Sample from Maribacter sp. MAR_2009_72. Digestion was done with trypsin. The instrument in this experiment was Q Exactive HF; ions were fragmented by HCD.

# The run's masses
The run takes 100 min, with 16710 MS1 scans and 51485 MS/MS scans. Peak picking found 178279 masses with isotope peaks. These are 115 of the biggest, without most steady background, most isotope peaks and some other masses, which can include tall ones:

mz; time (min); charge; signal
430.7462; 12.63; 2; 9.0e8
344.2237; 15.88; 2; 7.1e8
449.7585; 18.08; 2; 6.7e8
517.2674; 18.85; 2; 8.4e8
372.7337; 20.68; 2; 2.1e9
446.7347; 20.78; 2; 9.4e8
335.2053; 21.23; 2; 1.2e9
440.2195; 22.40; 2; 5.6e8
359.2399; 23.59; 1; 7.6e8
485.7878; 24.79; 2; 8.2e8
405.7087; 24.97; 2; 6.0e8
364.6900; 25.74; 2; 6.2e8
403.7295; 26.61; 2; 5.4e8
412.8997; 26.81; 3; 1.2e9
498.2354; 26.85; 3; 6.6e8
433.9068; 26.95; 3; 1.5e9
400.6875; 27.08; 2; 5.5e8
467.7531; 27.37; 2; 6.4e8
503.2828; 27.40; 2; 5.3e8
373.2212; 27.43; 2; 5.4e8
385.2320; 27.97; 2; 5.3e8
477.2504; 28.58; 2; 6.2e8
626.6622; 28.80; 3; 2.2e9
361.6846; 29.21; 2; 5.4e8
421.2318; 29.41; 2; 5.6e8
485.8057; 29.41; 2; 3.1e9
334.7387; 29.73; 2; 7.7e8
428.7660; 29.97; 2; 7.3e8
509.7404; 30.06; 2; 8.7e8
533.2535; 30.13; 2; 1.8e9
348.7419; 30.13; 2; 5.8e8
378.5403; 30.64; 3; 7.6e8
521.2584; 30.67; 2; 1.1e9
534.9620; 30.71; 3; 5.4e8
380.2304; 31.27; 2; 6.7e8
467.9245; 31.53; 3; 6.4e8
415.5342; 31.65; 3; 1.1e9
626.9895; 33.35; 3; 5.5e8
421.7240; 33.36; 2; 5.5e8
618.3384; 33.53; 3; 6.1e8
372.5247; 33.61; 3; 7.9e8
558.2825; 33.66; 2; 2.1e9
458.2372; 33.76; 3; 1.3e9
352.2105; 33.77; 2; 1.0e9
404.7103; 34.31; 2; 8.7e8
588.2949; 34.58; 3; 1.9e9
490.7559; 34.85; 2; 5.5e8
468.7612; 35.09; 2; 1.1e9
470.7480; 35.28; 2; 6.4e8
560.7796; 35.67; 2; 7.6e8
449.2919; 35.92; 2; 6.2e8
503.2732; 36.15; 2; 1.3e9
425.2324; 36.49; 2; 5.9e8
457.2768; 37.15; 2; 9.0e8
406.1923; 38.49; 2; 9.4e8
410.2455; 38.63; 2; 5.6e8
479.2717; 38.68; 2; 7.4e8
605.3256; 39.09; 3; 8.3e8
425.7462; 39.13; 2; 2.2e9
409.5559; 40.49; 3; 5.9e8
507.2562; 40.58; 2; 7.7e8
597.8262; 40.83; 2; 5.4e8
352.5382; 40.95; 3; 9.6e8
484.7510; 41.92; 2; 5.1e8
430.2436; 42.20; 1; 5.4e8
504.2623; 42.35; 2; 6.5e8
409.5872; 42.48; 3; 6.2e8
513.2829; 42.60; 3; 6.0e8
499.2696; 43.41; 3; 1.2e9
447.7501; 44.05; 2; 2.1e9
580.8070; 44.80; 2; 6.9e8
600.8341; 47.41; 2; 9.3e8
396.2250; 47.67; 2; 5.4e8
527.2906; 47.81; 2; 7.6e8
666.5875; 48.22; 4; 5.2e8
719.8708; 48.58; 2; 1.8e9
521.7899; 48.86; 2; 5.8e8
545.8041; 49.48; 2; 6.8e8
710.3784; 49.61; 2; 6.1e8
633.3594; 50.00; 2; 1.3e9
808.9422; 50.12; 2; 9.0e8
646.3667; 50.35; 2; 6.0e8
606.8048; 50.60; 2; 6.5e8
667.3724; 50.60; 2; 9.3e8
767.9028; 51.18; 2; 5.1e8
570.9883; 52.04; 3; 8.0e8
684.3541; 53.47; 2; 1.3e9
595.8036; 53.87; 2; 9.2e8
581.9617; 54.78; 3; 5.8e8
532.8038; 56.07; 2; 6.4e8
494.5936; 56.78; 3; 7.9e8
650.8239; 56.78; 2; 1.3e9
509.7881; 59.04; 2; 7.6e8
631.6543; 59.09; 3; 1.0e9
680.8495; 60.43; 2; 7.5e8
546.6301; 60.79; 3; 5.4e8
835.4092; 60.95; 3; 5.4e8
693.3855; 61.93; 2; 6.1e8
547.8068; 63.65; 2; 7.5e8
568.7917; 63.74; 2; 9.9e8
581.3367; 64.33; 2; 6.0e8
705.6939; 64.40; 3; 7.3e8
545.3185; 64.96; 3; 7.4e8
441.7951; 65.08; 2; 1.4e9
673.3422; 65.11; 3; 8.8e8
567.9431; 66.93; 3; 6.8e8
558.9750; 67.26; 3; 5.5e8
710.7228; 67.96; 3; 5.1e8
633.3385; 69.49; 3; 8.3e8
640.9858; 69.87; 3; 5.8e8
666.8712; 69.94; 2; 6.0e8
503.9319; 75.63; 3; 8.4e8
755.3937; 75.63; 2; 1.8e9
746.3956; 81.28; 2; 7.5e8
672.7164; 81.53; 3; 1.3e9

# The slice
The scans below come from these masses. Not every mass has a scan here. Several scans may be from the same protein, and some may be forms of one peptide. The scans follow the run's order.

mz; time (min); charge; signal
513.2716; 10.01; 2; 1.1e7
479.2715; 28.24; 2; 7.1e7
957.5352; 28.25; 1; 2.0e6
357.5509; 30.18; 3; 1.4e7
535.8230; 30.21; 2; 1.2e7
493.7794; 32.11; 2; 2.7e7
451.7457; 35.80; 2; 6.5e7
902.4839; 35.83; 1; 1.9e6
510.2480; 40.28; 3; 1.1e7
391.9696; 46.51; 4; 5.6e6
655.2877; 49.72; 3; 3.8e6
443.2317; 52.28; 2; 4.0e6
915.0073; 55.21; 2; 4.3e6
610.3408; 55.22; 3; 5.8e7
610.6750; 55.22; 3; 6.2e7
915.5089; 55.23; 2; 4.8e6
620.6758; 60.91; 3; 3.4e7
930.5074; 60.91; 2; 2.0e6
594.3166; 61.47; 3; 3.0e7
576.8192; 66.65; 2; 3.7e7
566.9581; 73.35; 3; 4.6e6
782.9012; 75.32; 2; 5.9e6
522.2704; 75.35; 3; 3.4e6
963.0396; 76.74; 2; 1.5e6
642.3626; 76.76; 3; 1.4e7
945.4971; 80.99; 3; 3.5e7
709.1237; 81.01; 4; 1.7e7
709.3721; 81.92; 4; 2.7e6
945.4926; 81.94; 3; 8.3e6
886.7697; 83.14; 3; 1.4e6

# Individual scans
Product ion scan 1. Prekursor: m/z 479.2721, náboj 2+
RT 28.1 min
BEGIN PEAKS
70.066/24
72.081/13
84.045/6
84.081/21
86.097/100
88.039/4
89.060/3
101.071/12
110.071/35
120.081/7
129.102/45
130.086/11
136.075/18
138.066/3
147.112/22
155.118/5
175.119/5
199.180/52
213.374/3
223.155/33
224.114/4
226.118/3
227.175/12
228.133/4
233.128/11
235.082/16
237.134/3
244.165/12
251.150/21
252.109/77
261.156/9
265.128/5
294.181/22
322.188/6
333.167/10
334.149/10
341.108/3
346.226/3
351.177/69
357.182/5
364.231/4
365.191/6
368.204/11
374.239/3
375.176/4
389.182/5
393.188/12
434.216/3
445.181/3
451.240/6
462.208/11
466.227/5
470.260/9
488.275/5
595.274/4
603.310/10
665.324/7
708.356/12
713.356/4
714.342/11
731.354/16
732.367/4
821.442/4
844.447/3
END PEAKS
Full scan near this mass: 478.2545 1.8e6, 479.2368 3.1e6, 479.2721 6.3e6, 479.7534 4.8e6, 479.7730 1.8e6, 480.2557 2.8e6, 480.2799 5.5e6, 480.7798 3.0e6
Best candidate: LLQDNLNK [99%]
Fragment annotation: L/I immonium (86.097); a2 (199.180); y1-H2O (129.102); y1 (147.112); K-NH3 immonium (84.081); b2 (227.175); Q immonium (101.071); y6-NH3 (714.342); y1-NH3 (130.086); y5 (603.310); b4 (470.260); y2 (261.156); Q-NH3 immonium (84.045); y4 (488.275); y6-H2O++ (357.182); y6-H2O (713.356); D immonium (88.039); y3 (374.239); y7 (844.447)

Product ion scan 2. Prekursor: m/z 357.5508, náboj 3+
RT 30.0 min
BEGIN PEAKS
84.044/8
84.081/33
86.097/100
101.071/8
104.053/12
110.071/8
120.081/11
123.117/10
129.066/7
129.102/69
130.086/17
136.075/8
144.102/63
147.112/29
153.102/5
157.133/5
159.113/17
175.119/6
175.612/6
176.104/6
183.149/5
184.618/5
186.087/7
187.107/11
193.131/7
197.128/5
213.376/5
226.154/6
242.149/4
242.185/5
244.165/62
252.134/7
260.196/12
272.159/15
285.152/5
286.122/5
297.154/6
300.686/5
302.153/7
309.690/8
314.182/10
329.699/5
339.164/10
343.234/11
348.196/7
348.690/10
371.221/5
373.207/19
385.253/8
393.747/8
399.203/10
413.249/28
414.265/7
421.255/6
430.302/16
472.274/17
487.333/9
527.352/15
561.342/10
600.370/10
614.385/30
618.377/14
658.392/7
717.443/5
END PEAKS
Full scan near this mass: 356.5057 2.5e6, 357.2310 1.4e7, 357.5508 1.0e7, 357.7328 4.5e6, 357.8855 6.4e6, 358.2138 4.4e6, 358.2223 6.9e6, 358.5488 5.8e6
Best candidate: KGQVPMGLIK [99%]
Fragment annotation: L/I immonium (86.097); y1-H2O (129.102); K-NH3 immonium (84.081); y1 (147.112); b4 (413.249); y1-NH3 (130.086); y4 (430.302); M immonium (104.053); y2 (260.196); internal PMGL (399.203); b3 (314.182); y5 (561.342); a4 (385.253); Q-NH3 immonium (84.044); Q immonium (101.071); y6 (658.392); internal MGL (302.153); b3-NH3 (297.154); y2-H2O (242.185); y6++ (329.699); internal PMG (286.122); internal GQV (285.152)

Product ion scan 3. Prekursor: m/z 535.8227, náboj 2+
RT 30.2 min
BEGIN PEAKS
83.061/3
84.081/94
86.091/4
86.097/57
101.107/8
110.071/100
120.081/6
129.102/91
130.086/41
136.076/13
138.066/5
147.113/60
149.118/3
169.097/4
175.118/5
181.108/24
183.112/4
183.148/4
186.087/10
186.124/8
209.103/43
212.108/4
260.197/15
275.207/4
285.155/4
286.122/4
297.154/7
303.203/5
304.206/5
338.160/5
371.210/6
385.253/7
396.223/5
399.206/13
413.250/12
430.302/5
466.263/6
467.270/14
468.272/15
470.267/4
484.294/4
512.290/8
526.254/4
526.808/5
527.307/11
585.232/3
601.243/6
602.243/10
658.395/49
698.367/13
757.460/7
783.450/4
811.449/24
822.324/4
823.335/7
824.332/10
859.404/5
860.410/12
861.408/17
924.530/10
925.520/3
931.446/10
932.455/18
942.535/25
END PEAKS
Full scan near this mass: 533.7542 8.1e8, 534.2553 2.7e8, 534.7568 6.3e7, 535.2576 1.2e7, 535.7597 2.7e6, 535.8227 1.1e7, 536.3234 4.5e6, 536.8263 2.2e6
Same neutral mass as scan 2, at another charge and at about the same time. The peaks in common include that scan's b4, y1, y2, y4 and y6.
Best candidate: KGQVPMGLIK [99%]
Fragment annotation: K-NH3 immonium (84.081); y1-H2O (129.102); y1 (147.113); L/I immonium (86.097); y6 (658.395); y1-NH3 (130.086); y9 (942.535); b8 (811.449); y2 (260.197); b7 (698.367); internal PMGL (399.206); b4 (413.250); parent-NH3++ (527.307); b9 (924.530); internal PMGLI (512.290); a1 (101.107); b2 (186.124); a4 (385.253); b3-NH3 (297.154); y7 (757.460); y4 (430.302); b4-NH3 (396.223); internal GQV (285.155); b2-NH3 (169.097); internal PMG (286.122); a8 (783.450); y9-NH3 (925.520)

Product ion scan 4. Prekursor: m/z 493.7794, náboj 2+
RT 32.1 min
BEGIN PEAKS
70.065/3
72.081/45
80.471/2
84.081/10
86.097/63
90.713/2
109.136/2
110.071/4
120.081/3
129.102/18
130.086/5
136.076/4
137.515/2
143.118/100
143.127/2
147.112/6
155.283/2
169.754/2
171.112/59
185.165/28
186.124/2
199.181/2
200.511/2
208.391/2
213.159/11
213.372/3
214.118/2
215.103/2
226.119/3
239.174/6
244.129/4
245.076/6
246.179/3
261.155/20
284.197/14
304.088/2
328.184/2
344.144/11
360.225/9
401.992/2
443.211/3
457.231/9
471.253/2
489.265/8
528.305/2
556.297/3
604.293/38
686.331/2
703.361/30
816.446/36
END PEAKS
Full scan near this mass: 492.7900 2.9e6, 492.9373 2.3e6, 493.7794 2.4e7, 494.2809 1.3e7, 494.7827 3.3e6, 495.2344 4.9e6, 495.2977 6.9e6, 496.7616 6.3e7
Best candidate: AVLVDEVNK [99%]
Fragment annotation: a2 (143.118); L/I immonium (86.097); b2 (171.112); V immonium (72.081); y5 (604.293); y7 (816.446); y6 (703.361); internal VL-CO (185.165); y2 (261.155); y1-H2O (129.102); b3 (284.197); internal VL (213.159); internal VDE (344.144); K-NH3 immonium (84.081); internal LVDE (457.231); y3 (360.225); y4 (489.265); y1 (147.112); internal DE (245.076); y1-NH3 (130.086); y2-NH3 (244.129); internal VDEV (443.211); y6-NH3 (686.331); internal LVD (328.184); internal VN-CO (186.124); y4-H2O (471.253); internal VD (215.103); internal VN (214.118)

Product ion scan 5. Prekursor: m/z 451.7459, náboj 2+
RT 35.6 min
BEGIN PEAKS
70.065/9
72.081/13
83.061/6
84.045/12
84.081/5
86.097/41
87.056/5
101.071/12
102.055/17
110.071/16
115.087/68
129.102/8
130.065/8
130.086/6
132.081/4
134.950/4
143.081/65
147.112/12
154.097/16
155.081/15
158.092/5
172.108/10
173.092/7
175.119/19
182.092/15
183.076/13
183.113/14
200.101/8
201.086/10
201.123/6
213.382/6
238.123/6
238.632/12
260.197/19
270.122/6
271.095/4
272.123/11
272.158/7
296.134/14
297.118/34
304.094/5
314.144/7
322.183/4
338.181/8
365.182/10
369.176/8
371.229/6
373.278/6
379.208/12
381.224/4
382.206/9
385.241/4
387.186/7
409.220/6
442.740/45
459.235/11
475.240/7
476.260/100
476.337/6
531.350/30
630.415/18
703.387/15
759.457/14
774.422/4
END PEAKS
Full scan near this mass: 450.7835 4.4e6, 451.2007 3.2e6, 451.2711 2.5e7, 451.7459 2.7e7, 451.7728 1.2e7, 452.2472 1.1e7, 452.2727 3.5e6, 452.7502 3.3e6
Best candidate: QANIPGFR [99%]
Fragment annotation: y4 (476.260); parent-H2O++ (442.740); L/I immonium (86.097); b3-NH3 (297.118); y1 (175.119); internal PG (155.081); y6 (703.387); b2-H2O (182.092); b3-H2O (296.134); b2-NH3 (183.076); y4++ (238.632); Q-NH3 immonium (84.045); a1 (101.071); y3 (379.208); y4-NH3 (459.235); a2 (172.108); internal NIPG (382.206); P immonium (70.065); b2 (200.101); b3 (314.144); b4-H2O (409.220); y1-NH3 (158.092); N immonium (87.056); y7 (774.422); y2 (322.183)
Likely also present: AAEVSAILK [z=2] - b2 (143.081); y1 (147.112); y2 (260.197); b3 (272.123); y3 (373.278); y5 (531.350); y6 (630.415); y7 (759.457)

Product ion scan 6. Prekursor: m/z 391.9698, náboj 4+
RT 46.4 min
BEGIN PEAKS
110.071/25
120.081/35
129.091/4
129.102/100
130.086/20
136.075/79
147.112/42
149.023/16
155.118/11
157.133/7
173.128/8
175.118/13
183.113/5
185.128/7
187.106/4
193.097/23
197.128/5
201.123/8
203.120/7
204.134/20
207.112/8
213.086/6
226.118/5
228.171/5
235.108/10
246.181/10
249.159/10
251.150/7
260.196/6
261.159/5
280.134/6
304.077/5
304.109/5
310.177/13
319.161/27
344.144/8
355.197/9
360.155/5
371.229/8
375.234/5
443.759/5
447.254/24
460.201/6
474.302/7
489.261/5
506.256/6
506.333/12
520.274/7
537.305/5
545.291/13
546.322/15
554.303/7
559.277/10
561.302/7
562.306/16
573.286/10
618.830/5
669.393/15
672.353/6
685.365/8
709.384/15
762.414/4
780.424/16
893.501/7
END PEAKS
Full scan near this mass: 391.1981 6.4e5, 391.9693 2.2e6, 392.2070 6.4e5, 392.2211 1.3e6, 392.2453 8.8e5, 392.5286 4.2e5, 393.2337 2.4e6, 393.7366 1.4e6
Best candidate: VTKDDILAYVKN(+0.98)GK [99%]
Fragment annotation: y1-H2O (129.102); Y immonium (136.075); y1 (147.112); y3 (319.161); y4 (447.254); y1-NH3 (130.086); y2 (204.134); y7 (780.424); y6 (709.384); y5 (546.322); b5 (559.277); y6++ (355.197); a2 (173.128); b2 (201.123); internal DDI (344.144); y8 (893.501); internal YVKN(+0.98) (506.256); b6 (672.353); internal TKDD (460.201); y11++ (618.830); y13+++ (489.261); b2-H2O (183.113); y2-NH3 (187.106)

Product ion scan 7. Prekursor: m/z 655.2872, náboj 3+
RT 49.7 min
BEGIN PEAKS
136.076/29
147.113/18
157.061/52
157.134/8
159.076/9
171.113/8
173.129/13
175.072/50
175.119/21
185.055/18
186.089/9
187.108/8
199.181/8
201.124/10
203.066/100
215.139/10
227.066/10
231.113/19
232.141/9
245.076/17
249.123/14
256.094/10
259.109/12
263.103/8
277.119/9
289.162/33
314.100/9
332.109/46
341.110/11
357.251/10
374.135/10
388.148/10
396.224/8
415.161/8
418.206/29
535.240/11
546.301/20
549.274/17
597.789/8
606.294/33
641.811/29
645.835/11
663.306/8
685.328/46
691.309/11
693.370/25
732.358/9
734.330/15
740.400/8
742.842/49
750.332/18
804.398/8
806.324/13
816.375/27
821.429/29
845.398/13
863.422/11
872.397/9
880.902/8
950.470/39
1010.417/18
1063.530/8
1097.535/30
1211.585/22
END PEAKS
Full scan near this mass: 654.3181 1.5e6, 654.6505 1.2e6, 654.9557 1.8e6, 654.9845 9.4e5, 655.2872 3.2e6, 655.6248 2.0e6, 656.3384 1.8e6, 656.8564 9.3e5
Best candidate: SDEFDSANFEQFKENR as its M+1 isotope [99%]
Fragment annotation: b2 (203.066); a2 (175.072); y12++ (742.842); b3 (332.109); y11++ (685.328); y7 (950.470); y9++ (606.294); y2 (289.162); y8 (1097.535); y3 (418.206); y6 (821.429); y10++ (641.811); y13++ (816.375); y5 (693.370); y9 (1211.585); y1 (175.119); y4 (546.301); b2-H2O (185.055); y8++ (549.274); internal DE (245.076); y12-NH3++ (734.330); internal EF-CO (249.123); internal EF-H2O (259.109); internal DSAN (388.148); internal DE-H2O (227.066); b3-H2O (314.100); internal AN (186.089); internal SA (159.076); internal EF (277.119); internal FD (263.103); y14++ (880.902); y6-NH3 (804.398); y9-NH3++ (597.789)

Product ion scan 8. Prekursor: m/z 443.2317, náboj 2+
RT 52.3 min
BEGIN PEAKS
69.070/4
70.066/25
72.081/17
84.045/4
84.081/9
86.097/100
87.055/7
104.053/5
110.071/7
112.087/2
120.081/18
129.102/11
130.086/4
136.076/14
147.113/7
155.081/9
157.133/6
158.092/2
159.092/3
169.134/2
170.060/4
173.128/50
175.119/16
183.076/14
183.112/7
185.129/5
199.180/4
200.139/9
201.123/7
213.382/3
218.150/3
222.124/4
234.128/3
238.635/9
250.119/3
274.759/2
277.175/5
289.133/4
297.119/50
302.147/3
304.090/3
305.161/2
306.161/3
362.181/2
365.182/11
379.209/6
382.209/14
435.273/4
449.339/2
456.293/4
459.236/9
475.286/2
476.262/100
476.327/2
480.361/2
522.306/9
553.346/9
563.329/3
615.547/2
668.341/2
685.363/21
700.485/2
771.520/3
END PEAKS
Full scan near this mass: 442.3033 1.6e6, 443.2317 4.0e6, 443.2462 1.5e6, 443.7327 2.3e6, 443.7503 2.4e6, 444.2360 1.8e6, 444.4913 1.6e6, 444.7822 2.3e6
Against scan 5, this peptide measures about 17.03 Da lighter. Shared peaks include scan 5's y1, y3, y4 and y4++. Shifted by that mass: that scan's b2 to 183.076, b3 to 297.119.
Best candidate: (-17.03)-QANIPGFR [95%]
Fragment annotation: L/I immonium (86.097); y4 (476.262); b3 (297.119); P immonium (70.066); F immonium (120.081); y1 (175.119); internal NIPG (382.209); b2 (183.076); y4-NH3 (459.236); a2 (155.081); y4++ (238.635); N immonium (87.055); y3 (379.209); a1 (84.045); internal PGF (302.147); y1-NH3 (158.092); R-NH3 immonium (112.087); y3-NH3 (362.181); y2-NH3 (305.161)

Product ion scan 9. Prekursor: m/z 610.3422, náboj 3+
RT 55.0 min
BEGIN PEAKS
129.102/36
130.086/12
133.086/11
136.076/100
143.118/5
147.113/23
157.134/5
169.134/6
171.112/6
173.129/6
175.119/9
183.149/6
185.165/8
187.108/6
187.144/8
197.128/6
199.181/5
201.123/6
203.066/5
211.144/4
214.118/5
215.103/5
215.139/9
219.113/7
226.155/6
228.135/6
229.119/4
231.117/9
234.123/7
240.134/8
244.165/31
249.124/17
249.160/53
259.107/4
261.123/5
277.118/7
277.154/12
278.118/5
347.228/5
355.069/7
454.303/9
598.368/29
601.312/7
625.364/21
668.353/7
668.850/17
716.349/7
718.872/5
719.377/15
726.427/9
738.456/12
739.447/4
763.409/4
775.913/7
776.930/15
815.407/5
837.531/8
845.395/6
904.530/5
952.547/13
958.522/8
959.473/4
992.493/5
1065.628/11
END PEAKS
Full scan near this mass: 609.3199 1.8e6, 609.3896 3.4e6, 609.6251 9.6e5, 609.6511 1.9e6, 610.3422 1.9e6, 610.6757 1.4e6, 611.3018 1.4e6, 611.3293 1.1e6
Best candidate: YLTEEKLDVLGNPLPK [99%]
Fragment annotation: Y immonium (136.076); a2 (249.160); y1-H2O (129.102); y2 (244.165); y1 (147.113); y6 (625.364); y14++ (776.930); y9 (952.547); y1-NH3 (130.086); b2 (277.154); y7 (738.456); y10 (1065.628); y4 (454.303); internal LT (215.139); internal LT-CO (187.144); internal PL-CO (183.149); internal DV-CO (187.108); internal LG (171.112); internal LT-H2O (197.128); y2-H2O (226.155); internal LD-CO (201.123); b8 (992.493); internal LG-CO (143.118); internal DV (215.103); internal PL (211.144); internal LD (229.119)

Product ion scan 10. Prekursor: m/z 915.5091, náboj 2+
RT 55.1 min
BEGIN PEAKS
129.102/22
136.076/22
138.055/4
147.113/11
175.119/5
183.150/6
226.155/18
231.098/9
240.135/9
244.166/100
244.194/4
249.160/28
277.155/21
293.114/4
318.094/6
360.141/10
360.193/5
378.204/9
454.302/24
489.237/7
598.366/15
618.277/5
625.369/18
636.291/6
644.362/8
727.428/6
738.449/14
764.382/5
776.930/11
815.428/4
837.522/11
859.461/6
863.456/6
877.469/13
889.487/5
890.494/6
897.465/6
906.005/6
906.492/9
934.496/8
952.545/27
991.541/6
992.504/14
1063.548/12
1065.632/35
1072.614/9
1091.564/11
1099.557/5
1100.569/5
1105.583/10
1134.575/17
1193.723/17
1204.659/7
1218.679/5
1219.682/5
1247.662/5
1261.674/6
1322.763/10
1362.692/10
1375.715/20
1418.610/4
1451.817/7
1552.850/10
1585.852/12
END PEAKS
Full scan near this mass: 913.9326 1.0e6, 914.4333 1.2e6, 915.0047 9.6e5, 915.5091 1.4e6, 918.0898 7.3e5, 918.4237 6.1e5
Best candidate: YLTEEKLDVLGNPLPK as its M+1 isotope [99%]
Fragment annotation: y2 (244.166); y10 (1065.632); a2 (249.160); y9 (952.545); y4 (454.302); Y immonium (136.076); y1-H2O (129.102); b2 (277.155); b12 (1375.715); y2-H2O (226.155); y6 (625.369); y11 (1193.723); y7 (738.449); b8 (992.504); b7 (877.469); b14 (1585.852); y8 (837.522); y14++ (776.930); y1 (147.113); b9 (1091.564); internal TEE (360.141); y12 (1322.763); y14 (1552.850); internal TE (231.098); parent-NH3++ (906.492); b3 (378.204); b10 (1204.659); b4-H2O (489.237); y13 (1451.817); b11 (1261.674); b5 (636.291); parent-H2O++ (906.005); b7-H2O (859.461); b3-H2O (360.193); b5-H2O (618.277); b6 (764.382)

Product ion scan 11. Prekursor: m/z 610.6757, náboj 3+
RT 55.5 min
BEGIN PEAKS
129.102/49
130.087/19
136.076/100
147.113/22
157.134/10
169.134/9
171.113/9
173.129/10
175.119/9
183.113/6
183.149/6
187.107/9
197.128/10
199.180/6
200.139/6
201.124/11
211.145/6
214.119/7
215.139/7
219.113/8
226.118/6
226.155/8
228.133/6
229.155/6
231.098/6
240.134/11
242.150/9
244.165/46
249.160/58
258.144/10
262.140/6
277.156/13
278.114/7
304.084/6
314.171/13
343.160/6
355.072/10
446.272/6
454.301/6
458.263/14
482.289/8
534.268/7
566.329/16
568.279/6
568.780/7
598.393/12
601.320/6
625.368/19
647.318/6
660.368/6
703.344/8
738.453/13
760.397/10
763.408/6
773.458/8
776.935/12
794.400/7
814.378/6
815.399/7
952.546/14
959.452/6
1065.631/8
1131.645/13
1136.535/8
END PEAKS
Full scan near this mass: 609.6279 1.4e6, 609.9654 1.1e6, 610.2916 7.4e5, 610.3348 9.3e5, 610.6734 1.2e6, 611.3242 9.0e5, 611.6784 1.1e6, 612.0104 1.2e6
Best candidate: YLTEEKLDVLGNPLPK as its M+1 isotope [99%]
Fragment annotation: Y immonium (136.076); a2 (249.160); y1-H2O (129.102); y2 (244.165); y1 (147.113); y6 (625.368); y1-NH3 (130.087); y9 (952.546); b2 (277.156); y7 (738.453); y14++ (776.935); internal EK-H2O (240.134); internal LT-H2O (197.128); internal EK (258.144); internal LG (171.113); y10 (1065.631); y2-H2O (226.155); internal LT (215.139); internal PL-CO (183.149); internal TE (231.098); internal PL (211.145); y4 (454.301)

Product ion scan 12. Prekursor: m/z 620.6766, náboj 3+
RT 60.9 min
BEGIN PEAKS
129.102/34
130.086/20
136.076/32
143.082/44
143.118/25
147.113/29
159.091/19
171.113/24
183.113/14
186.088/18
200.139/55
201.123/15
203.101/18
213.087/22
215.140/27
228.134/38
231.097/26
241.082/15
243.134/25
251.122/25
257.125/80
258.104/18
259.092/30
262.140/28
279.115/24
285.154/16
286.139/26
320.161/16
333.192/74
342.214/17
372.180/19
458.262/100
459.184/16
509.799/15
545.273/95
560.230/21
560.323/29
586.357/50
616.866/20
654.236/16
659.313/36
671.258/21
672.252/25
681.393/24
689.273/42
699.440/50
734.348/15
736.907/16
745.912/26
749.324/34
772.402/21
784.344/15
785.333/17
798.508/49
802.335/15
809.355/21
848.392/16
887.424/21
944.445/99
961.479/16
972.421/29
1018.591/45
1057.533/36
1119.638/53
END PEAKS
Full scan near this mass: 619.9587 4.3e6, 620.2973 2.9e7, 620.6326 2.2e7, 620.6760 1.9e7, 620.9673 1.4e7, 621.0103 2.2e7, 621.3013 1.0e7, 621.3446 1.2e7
Best candidate: AANLEELTGYVIKPVDK [99%]
Fragment annotation: y4 (458.262); b3 (257.125); y10 (1119.638); y6 (699.440); y5 (586.357); y7 (798.508); y9 (1018.591); b2 (143.082); y1-H2O (129.102); Y immonium (136.076); y1 (147.113); y10++ (560.323); y2 (262.140); y13++ (745.912); y12++ (681.393); y11++ (616.866); y1-NH3 (130.086); y13-H2O++ (736.907); internal GYV (320.161); y9++ (509.799)
Likely also present: TESNQEILGDINPDWK [z=3] - b2 (231.097); y2 (333.192); y4 (545.273); b5 (560.230); y5 (659.313); b6 (689.273); y6 (772.402); y7 (887.424); y8 (944.445); y9 (1057.533)

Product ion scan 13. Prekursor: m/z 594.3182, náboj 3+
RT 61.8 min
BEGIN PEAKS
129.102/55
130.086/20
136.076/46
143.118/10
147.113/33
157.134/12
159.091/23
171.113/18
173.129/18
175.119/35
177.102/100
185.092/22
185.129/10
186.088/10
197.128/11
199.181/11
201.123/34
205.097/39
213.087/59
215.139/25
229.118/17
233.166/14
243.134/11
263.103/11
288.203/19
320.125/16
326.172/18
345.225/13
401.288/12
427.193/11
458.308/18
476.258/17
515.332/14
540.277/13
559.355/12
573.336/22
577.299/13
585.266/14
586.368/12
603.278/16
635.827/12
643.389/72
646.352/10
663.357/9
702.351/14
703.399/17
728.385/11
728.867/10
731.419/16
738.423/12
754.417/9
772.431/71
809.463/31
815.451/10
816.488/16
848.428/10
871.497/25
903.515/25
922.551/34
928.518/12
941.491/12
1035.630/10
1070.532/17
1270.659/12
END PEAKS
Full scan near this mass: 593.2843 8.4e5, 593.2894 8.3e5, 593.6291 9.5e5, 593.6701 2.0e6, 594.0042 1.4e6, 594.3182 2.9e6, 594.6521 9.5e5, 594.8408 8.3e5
Best candidate: GFDPTNNILANINHIK [99%]
Fragment annotation: a2 (177.102); y1-H2O (129.102); b2 (205.097); y8 (922.551); y1 (147.113); y7 (809.463); y1-NH3 (130.086); y13++ (731.419); b3 (320.125); internal PTNNI (540.277); b12 (1270.659); y6 (738.423); internal PTNN (427.193); y9 (1035.630)

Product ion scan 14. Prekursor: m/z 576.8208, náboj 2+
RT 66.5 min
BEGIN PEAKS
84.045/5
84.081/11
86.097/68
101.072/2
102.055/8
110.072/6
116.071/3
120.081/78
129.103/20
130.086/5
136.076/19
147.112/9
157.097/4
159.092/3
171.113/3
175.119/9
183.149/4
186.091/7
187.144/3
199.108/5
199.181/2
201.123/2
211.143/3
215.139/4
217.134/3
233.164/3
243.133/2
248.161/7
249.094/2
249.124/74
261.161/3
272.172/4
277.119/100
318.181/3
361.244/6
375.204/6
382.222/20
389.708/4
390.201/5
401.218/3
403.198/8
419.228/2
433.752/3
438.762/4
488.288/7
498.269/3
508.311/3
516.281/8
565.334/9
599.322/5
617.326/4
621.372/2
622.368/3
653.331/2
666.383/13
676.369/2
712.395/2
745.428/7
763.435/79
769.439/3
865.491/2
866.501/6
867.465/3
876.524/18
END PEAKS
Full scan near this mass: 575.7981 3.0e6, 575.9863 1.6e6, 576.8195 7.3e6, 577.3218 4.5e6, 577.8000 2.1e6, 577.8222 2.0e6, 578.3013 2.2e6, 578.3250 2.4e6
Best candidate: FELPTGFLTK [99%]
Fragment annotation: b2 (277.119); y7 (763.435); F immonium (120.081); a2 (249.124); L/I immonium (86.097); y7++ (382.222); y1-H2O (129.103); y8 (876.524); y6 (666.383); K-NH3 immonium (84.081); y1 (147.112); y5 (565.334); E immonium (102.055); internal PTGF (403.198); internal PTGFL (516.281); y2 (248.161); y7-H2O (745.428); y3 (361.244); E-H2O immonium (84.045); internal PT (199.108); y1-NH3 (130.086); b3 (390.201); internal LP-CO (183.149); internal LT (215.139); internal PTGFLT (617.326); y8++ (438.762); internal PT-CO (171.113); internal GFL (318.181); internal LP (211.143); internal FL-CO (233.164); internal LT-CO (187.144); y4 (508.311); internal FL (261.161); internal TGFL (419.228); internal EL (243.133)

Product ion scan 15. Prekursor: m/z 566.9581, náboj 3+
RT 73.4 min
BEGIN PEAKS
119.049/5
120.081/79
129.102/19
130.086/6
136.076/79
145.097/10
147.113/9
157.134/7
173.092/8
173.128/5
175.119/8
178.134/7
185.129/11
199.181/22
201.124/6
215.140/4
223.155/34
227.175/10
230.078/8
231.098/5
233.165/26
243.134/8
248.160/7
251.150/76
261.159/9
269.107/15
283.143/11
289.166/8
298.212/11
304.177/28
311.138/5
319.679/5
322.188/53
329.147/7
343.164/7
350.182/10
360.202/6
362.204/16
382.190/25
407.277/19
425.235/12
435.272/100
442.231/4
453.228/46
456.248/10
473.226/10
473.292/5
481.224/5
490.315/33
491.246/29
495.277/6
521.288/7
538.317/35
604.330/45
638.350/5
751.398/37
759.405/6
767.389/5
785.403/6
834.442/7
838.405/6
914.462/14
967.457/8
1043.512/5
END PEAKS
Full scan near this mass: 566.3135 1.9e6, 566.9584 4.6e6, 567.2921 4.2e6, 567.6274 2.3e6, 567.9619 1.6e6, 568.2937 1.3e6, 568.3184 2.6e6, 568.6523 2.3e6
Best candidate: LLNDVTEYFIENTK [99%]
Fragment annotation: Y immonium (136.076); F immonium (120.081); y5 (604.330); y6 (751.398); y4 (491.246); a2 (199.181); y1-H2O (129.102); y3 (362.204); y7 (914.462); b2 (227.175); b4 (456.248); y1 (147.113); y3-NH3++ (173.092); y2 (248.160); internal NDV (329.147); internal LND (343.164); y1-NH3 (130.086); b7 (785.403); b6-H2O (638.350); y8 (1043.512); b7-H2O (767.389); internal LNDV (442.231)

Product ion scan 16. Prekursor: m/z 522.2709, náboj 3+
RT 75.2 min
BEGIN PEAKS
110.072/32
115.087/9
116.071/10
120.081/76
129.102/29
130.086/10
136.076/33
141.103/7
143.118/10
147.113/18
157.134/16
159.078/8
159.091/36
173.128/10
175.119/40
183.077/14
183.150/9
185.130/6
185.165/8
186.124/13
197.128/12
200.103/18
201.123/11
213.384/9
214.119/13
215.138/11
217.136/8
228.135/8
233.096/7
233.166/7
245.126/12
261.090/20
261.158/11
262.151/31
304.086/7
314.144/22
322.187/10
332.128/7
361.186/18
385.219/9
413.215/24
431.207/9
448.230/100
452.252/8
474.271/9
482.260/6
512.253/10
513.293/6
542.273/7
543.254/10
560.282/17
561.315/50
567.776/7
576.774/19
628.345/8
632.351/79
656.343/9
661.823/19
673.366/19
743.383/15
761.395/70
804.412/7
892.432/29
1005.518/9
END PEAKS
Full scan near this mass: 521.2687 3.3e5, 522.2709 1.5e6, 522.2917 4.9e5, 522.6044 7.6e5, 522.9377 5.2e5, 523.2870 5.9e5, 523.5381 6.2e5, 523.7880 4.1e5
Best candidate: AQNVFLMEALWSR [99%]
Fragment annotation: y3 (448.230); y5 (632.351); F immonium (120.081); y6 (761.395); y4 (561.315); y1 (175.119); W immonium (159.091); y2 (262.151); y7 (892.432); b4 (413.215); b3 (314.144); internal ME (261.090); b6 (673.366); b2 (200.103); internal NVF (361.186); b5 (560.282); internal AL-CO (157.134); y6-H2O (743.383); b2-NH3 (183.077); internal NV (214.119); internal NV-CO (186.124); y2-NH3 (245.126); internal FL (261.158); b5-NH3 (543.254); y8 (1005.518); internal NVFL (474.271); b6-NH3 (656.343); a4 (385.219); y3-NH3 (431.207); internal MEA (332.128); b5-H2O (542.273); b7 (804.412); internal ME-CO (233.096); internal FL-CO (233.166); internal AL (185.130)

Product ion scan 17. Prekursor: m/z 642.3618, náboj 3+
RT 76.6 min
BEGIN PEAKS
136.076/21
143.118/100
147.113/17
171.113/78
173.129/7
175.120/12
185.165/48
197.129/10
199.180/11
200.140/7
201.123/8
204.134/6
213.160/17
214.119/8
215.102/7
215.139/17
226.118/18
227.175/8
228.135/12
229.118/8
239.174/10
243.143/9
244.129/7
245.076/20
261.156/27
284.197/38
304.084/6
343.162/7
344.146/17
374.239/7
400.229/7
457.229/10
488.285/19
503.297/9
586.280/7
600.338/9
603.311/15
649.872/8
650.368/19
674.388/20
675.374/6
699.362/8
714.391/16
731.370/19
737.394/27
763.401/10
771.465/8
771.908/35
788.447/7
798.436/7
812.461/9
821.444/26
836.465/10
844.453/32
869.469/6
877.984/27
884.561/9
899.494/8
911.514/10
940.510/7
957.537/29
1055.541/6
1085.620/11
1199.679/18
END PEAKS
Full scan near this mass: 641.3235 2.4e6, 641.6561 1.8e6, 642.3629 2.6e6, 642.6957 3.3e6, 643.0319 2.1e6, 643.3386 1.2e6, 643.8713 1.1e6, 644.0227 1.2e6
Relative to scan 4, the neutral mass is about 938.52 Da heavier. Shared peaks include scan 4's b2, b3, y1 and y2.
Best candidate: AVLVDEVNKLLQDNLNK [99%]
Fragment annotation: a2 (143.118); b2 (171.113); internal VL-CO (185.165); b3 (284.197); y13++ (771.908); y7 (844.453); y8 (957.537); y15++ (877.984); y2 (261.156); y14++ (821.444); internal DE (245.076); y6 (731.370); y4 (488.285); y10 (1199.679); internal VDE (344.146); internal VL (213.160); y1 (147.113); y12++ (714.391); y5 (603.311); internal NL (228.135); internal LL-CO (199.180); y9 (1085.620); y13-NH3++ (763.401); internal LVDE (457.229); y10++ (600.338); internal EV (229.118); internal EV-CO (201.123); internal LL (227.175); y11++ (649.872); internal VN (214.119); y3 (374.239); internal NL-CO (200.140); y8-NH3 (940.510); internal VD (215.102); internal EVN (343.162); y2-NH3 (244.129); y5-NH3 (586.280); y15-NH3++ (869.469)

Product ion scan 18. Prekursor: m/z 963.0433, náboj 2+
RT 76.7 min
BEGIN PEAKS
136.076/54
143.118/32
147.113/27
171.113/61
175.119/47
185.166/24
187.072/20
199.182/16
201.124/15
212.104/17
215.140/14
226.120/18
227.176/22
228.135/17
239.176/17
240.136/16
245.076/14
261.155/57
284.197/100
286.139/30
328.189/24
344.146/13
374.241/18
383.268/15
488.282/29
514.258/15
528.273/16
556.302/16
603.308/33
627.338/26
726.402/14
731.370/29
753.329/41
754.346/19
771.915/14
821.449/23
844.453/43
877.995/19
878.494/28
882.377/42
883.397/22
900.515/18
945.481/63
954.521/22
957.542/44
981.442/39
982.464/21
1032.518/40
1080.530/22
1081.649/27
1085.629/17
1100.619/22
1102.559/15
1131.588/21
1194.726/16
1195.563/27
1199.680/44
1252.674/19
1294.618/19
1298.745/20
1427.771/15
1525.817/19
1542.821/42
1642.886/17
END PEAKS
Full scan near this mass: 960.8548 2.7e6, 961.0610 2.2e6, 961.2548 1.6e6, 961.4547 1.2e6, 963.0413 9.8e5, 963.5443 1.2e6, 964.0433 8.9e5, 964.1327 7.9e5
The same neutral mass as scan 17, in a different charge state and at about the same time. The peaks in common include that scan's y6, y7, y8, y9, y10, y13++, y14++ and y15++.
Best candidate: AVLVDEVNKLLQDNLNK [99%]
Fragment annotation: b3 (284.197); b2 (171.113); y2 (261.155); y10 (1199.680); y8 (957.542); y7 (844.453); y13 (1542.821); y5 (603.308); a2 (143.118); y4 (488.282); y6 (731.370); y15++ isotope (878.494); y1 (147.113); b6 (627.338); internal LVD (328.189); y14++ (821.449); parent-NH3++ (954.521); internal LL (227.176); y11 (1298.745); y15++ (877.995); y3 (374.241); internal NL (228.135); y9 (1085.629); b11 (1194.726); internal LL-CO (199.182); b4 (383.268); y12 (1427.771); y13++ (771.915); internal DE (245.076); b7 (726.402); internal VDE (344.146)

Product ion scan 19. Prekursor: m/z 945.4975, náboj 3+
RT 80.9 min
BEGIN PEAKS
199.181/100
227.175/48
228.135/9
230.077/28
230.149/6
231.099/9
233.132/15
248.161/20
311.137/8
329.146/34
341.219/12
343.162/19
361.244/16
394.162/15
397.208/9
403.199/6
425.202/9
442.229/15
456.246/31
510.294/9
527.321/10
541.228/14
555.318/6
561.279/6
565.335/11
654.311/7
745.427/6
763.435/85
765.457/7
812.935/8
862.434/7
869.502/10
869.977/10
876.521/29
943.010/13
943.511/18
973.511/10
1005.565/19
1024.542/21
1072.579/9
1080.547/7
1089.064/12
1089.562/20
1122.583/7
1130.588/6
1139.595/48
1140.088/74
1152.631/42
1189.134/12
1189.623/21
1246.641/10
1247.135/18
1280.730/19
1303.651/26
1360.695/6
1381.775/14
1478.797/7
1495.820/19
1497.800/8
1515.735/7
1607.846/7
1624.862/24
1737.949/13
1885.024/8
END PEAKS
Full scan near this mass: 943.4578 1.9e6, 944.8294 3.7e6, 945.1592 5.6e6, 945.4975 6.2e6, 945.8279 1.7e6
Best candidate: LLNDVTEYFIENTKFELPTGFLTK as its M+2 isotope [99%]
Fragment annotation: a2 (199.181); y7 (763.435); y19++ isotope (1140.088); y19++ (1139.595); b2 (227.175); y10 (1152.631); internal NDV (329.146); b4 (456.246); y8 (876.521); internal ND (230.077); y22++ (1303.651); y14 (1624.862); y17++ (1024.542); y2 (248.161); y18++ isotope (1089.562); internal LND (343.162); y13 (1495.820); y9 (1005.565); y11 (1280.730); y16++ isotope (943.511); y21++ isotope (1247.135); y3 (361.244); internal TEY (394.162); internal LNDV (442.229); internal TEYF (541.228); y12 (1381.775); y16++ (943.010); y15 (1737.949); y18++ (1089.064); y20++ (1189.134); b3 (341.219); y5 (565.335); y21++ (1246.641); a5 (527.321); internal LN (228.135); internal TE (231.099); y16 (1885.024); internal YF (311.137); y14++ (812.935); y14-NH3 (1607.846); y13-NH3 (1478.797); y18-NH3++ (1080.547); internal PTGF (403.199); y7-H2O (745.427); y19-H2O++ (1130.588); y2-H2O (230.149); b5 (555.318)

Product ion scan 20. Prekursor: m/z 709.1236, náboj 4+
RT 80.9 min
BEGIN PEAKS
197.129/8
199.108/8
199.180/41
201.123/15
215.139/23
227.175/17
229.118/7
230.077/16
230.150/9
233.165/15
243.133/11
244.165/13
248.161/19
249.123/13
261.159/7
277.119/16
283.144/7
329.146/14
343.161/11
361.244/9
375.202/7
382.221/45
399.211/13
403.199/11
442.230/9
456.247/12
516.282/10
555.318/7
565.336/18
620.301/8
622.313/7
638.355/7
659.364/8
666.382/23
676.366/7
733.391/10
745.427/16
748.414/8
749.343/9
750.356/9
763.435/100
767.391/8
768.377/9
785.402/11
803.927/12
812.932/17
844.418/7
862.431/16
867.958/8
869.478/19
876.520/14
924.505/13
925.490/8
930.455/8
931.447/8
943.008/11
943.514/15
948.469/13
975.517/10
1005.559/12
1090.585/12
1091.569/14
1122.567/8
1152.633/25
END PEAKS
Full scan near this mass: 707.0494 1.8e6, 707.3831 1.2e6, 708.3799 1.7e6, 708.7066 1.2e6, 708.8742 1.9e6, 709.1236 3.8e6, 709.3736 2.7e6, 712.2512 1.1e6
Best candidate: LLNDVTEYFIENTKFELPTGFLTK as its M+1 isotope [99%]
Fragment annotation: y7 (763.435); y7++ (382.221); a2 (199.180); y10 (1152.633); y6 (666.382); internal LT (215.139); y15++ (869.478); y2 (248.161); y5 (565.336); b2 (227.175); y14++ (812.932); internal FE (277.119); internal ND (230.077); y7-H2O (745.427); internal FI-CO (233.165); y16++ isotope (943.514); internal VT (201.123); y8 (876.520); internal NDV (329.146); internal FE-CO (249.123); b8 (948.469); y9 (1005.559); y14-H2O++ (803.927); b4 (456.247); b7 (785.402); internal IE (243.133); internal LND (343.161); internal PTGF (403.199); y16++ (943.008); internal PTGFL (516.282); y2-H2O (230.150); b7-NH3 (768.377); internal LNDV (442.230); y3 (361.244); internal LT-H2O (197.129); y13++ (748.414); internal PT (199.108); b8-NH3 (931.447); b7-H2O (767.391); b8-H2O (930.455); b5 (555.318); internal FI (261.159); b6-H2O (638.355)

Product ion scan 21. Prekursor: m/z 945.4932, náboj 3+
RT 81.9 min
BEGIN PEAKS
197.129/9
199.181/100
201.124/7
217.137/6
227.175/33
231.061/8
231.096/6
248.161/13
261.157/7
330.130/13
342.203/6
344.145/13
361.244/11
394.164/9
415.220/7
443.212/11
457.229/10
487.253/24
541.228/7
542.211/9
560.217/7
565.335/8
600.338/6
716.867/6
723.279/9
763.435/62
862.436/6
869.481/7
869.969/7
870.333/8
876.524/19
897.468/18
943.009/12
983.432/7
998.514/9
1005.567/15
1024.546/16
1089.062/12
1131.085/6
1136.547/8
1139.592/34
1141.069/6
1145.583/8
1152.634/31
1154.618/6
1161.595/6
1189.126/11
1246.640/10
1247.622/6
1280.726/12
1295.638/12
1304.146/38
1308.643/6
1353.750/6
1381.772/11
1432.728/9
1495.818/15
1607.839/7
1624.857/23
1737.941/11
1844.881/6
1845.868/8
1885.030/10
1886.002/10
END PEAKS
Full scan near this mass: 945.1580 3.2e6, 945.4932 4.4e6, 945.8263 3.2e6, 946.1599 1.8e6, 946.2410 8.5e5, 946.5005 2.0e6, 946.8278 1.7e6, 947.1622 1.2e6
Best candidate: LLN(+0.98)DVTEYFIENTKFELPTGFLTK as its M+1 isotope [90%]
Fragment annotation: a2 (199.181); y7 (763.435); y22++ (1304.146); y19++ (1139.592); b2 (227.175); y10 (1152.634); internal FELP (487.253); y14 (1624.857); y8 (876.524); y17++ (1024.546); y9 (1005.567); y13 (1495.818); internal LN(+0.98)D (344.145); internal N(+0.98)DV (330.130); y2 (248.161); y11 (1280.726); y22-NH3++ (1295.638); y16++ (943.009); y18++ (1089.062); y12 (1381.772); internal LN(+0.98)DV (443.212); y20++ (1189.126); y3 (361.244); y15 (1737.941); b4 (457.229); y21++ (1246.640); y16 (1885.030); internal TEY (394.164); internal N(+0.98)D (231.061); y5 (565.335); internal VT (201.124); y15++ (869.481); internal TEYF (541.228); y14-NH3 (1607.839); internal TE (231.096); y19-NH3++ (1131.085); b3 (342.203)

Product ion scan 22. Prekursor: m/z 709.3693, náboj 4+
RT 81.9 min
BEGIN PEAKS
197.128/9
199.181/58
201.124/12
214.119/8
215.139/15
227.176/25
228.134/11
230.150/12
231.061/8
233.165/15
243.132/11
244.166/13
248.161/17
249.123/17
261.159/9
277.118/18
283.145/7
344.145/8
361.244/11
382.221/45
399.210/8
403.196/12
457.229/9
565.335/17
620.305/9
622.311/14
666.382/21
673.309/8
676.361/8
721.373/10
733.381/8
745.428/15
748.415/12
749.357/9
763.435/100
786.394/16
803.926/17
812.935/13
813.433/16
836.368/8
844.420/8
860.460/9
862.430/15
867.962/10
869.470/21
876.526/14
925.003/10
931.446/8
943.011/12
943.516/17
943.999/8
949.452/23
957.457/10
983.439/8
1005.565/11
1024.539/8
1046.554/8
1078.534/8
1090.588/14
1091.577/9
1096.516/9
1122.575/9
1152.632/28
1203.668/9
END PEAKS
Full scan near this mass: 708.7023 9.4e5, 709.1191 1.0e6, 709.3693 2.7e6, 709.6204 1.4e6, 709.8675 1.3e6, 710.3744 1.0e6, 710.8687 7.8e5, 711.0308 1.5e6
Best candidate: LLN(+0.98)DVTEYFIENTKFELPTGFLTK as its M+1 isotope [90%]
Fragment annotation: y7 (763.435); a2 (199.181); y7++ (382.221); y10 (1152.632); b2 (227.176); b8 (949.452); y6 (666.382); y15++ (869.470); internal FE (277.118); internal FE-CO (249.123); y16++ isotope (943.516); y5 (565.335); y2 (248.161); y14-H2O++ (803.926); b7 (786.394); y14++ isotope (813.433); internal FI-CO (233.165); internal LT (215.139); y7-H2O (745.428); y8 (876.526); y14++ (812.935); internal PTGF (403.196); y2-H2O (230.150); y13++ (748.415); y16++ (943.011); internal VT (201.124); y3 (361.244); y9 (1005.565); internal IE (243.132); b4 (457.229); internal FI (261.159); internal LT-H2O (197.128); b9 (1096.516); y17++ (1024.539); internal LN(+0.98)D (344.145); b8-H2O (931.446); internal N(+0.98)D (231.061)

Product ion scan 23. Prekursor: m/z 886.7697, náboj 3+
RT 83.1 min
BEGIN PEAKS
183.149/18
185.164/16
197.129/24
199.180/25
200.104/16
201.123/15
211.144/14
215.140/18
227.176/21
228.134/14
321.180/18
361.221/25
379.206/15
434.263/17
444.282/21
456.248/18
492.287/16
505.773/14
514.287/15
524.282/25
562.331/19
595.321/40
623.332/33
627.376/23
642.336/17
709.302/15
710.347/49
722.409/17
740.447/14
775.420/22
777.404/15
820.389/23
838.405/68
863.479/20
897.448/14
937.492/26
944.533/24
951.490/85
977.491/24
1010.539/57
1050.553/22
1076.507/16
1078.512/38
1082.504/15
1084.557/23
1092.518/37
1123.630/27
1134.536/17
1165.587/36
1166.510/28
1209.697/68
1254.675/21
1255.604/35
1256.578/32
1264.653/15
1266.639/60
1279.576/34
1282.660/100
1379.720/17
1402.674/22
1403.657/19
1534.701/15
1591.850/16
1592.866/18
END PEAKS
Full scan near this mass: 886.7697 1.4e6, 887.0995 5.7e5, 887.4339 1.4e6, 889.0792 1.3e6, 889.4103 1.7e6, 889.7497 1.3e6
Best candidate: YSSLEEIDDNILTDVLQDAYSVR [90%]
Fragment annotation: y8 (951.490); y7 (838.405); y11 (1266.639); y6 (710.347); y5 (595.321); y10 (1165.587); b11 (1279.576); y4 (524.282); y3 (361.221); y7-H2O (820.389); y9 (1050.553); internal DNIL (456.248); y12 (1379.720); b6 (709.302)
Likely also present: IAGHLGLSNFIMFYDSNDVQLSSK [z=3] - y3 (321.180); b4 (379.206); y4 (434.263); b9 (863.479); y9 (977.491); b10 (1010.539); y10 (1092.518); b11 (1123.630); b12 (1254.675)

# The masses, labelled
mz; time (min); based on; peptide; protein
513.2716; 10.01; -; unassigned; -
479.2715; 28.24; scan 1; LLQDNLNK; Trigger factor (A0ABY0URQ9)
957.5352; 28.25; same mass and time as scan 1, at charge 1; LLQDNLNK; Trigger factor (A0ABY0URQ9)
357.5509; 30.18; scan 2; KGQVPMGLIK; Trigger factor (A0ABY0URQ9)
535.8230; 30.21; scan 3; KGQVPMGLIK; Trigger factor (A0ABY0URQ9)
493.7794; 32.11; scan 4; AVLVDEVNK; Trigger factor (A0ABY0URQ9)
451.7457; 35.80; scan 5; QANIPGFR; Trigger factor (A0ABY0URQ9)
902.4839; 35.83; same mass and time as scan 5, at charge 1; QANIPGFR; Trigger factor (A0ABY0URQ9)
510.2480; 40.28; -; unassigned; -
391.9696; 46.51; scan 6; VTKDDILAYVKN(+0.98)GK; -
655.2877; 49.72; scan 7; SDEFDSANFEQFKENR as its M+1 isotope; -
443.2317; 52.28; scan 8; (-17.03)-QANIPGFR; Trigger factor (A0ABY0URQ9)
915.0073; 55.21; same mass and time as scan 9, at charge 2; YLTEEKLDVLGNPLPK; Trigger factor (A0ABY0URQ9)
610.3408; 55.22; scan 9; YLTEEKLDVLGNPLPK; Trigger factor (A0ABY0URQ9)
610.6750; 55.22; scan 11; YLTEEKLDVLGNPLPK as its M+1 isotope; Trigger factor (A0ABY0URQ9)
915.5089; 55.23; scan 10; YLTEEKLDVLGNPLPK as its M+1 isotope; Trigger factor (A0ABY0URQ9)
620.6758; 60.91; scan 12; AANLEELTGYVIKPVDK; -
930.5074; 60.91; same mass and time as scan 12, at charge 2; AANLEELTGYVIKPVDK; -
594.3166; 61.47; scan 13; GFDPTNNILANINHIK; -
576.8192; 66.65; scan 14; FELPTGFLTK; Trigger factor (A0ABY0URQ9)
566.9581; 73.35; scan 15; LLNDVTEYFIENTK; Trigger factor (A0ABY0URQ9)
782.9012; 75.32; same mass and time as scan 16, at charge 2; AQNVFLMEALWSR; -
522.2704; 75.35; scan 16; AQNVFLMEALWSR; -
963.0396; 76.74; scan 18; AVLVDEVNKLLQDNLNK; Trigger factor (A0ABY0URQ9)
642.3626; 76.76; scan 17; AVLVDEVNKLLQDNLNK; Trigger factor (A0ABY0URQ9)
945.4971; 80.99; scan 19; LLNDVTEYFIENTKFELPTGFLTK as its M+2 isotope; Trigger factor (A0ABY0URQ9)
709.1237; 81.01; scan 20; LLNDVTEYFIENTKFELPTGFLTK as its M+1 isotope; Trigger factor (A0ABY0URQ9)
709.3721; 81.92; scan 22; LLN(+0.98)DVTEYFIENTKFELPTGFLTK as its M+1 isotope; Trigger factor (A0ABY0URQ9)
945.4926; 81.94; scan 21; LLN(+0.98)DVTEYFIENTKFELPTGFLTK as its M+1 isotope; Trigger factor (A0ABY0URQ9)
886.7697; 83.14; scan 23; YSSLEEIDDNILTDVLQDAYSVR; -

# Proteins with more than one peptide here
- Scans 1, 2, 3, 4, 5, 8, 9, 10, 11, 14, 15, 17, 18, 19, 20, 21 and 22: 9 peptides of Trigger factor (SAMN05192545_2739, A0ABY0URQ9, Maribacter dokdonensis). These scans cover residues 38-55, 61-93 and 292-315 of its 440 residues.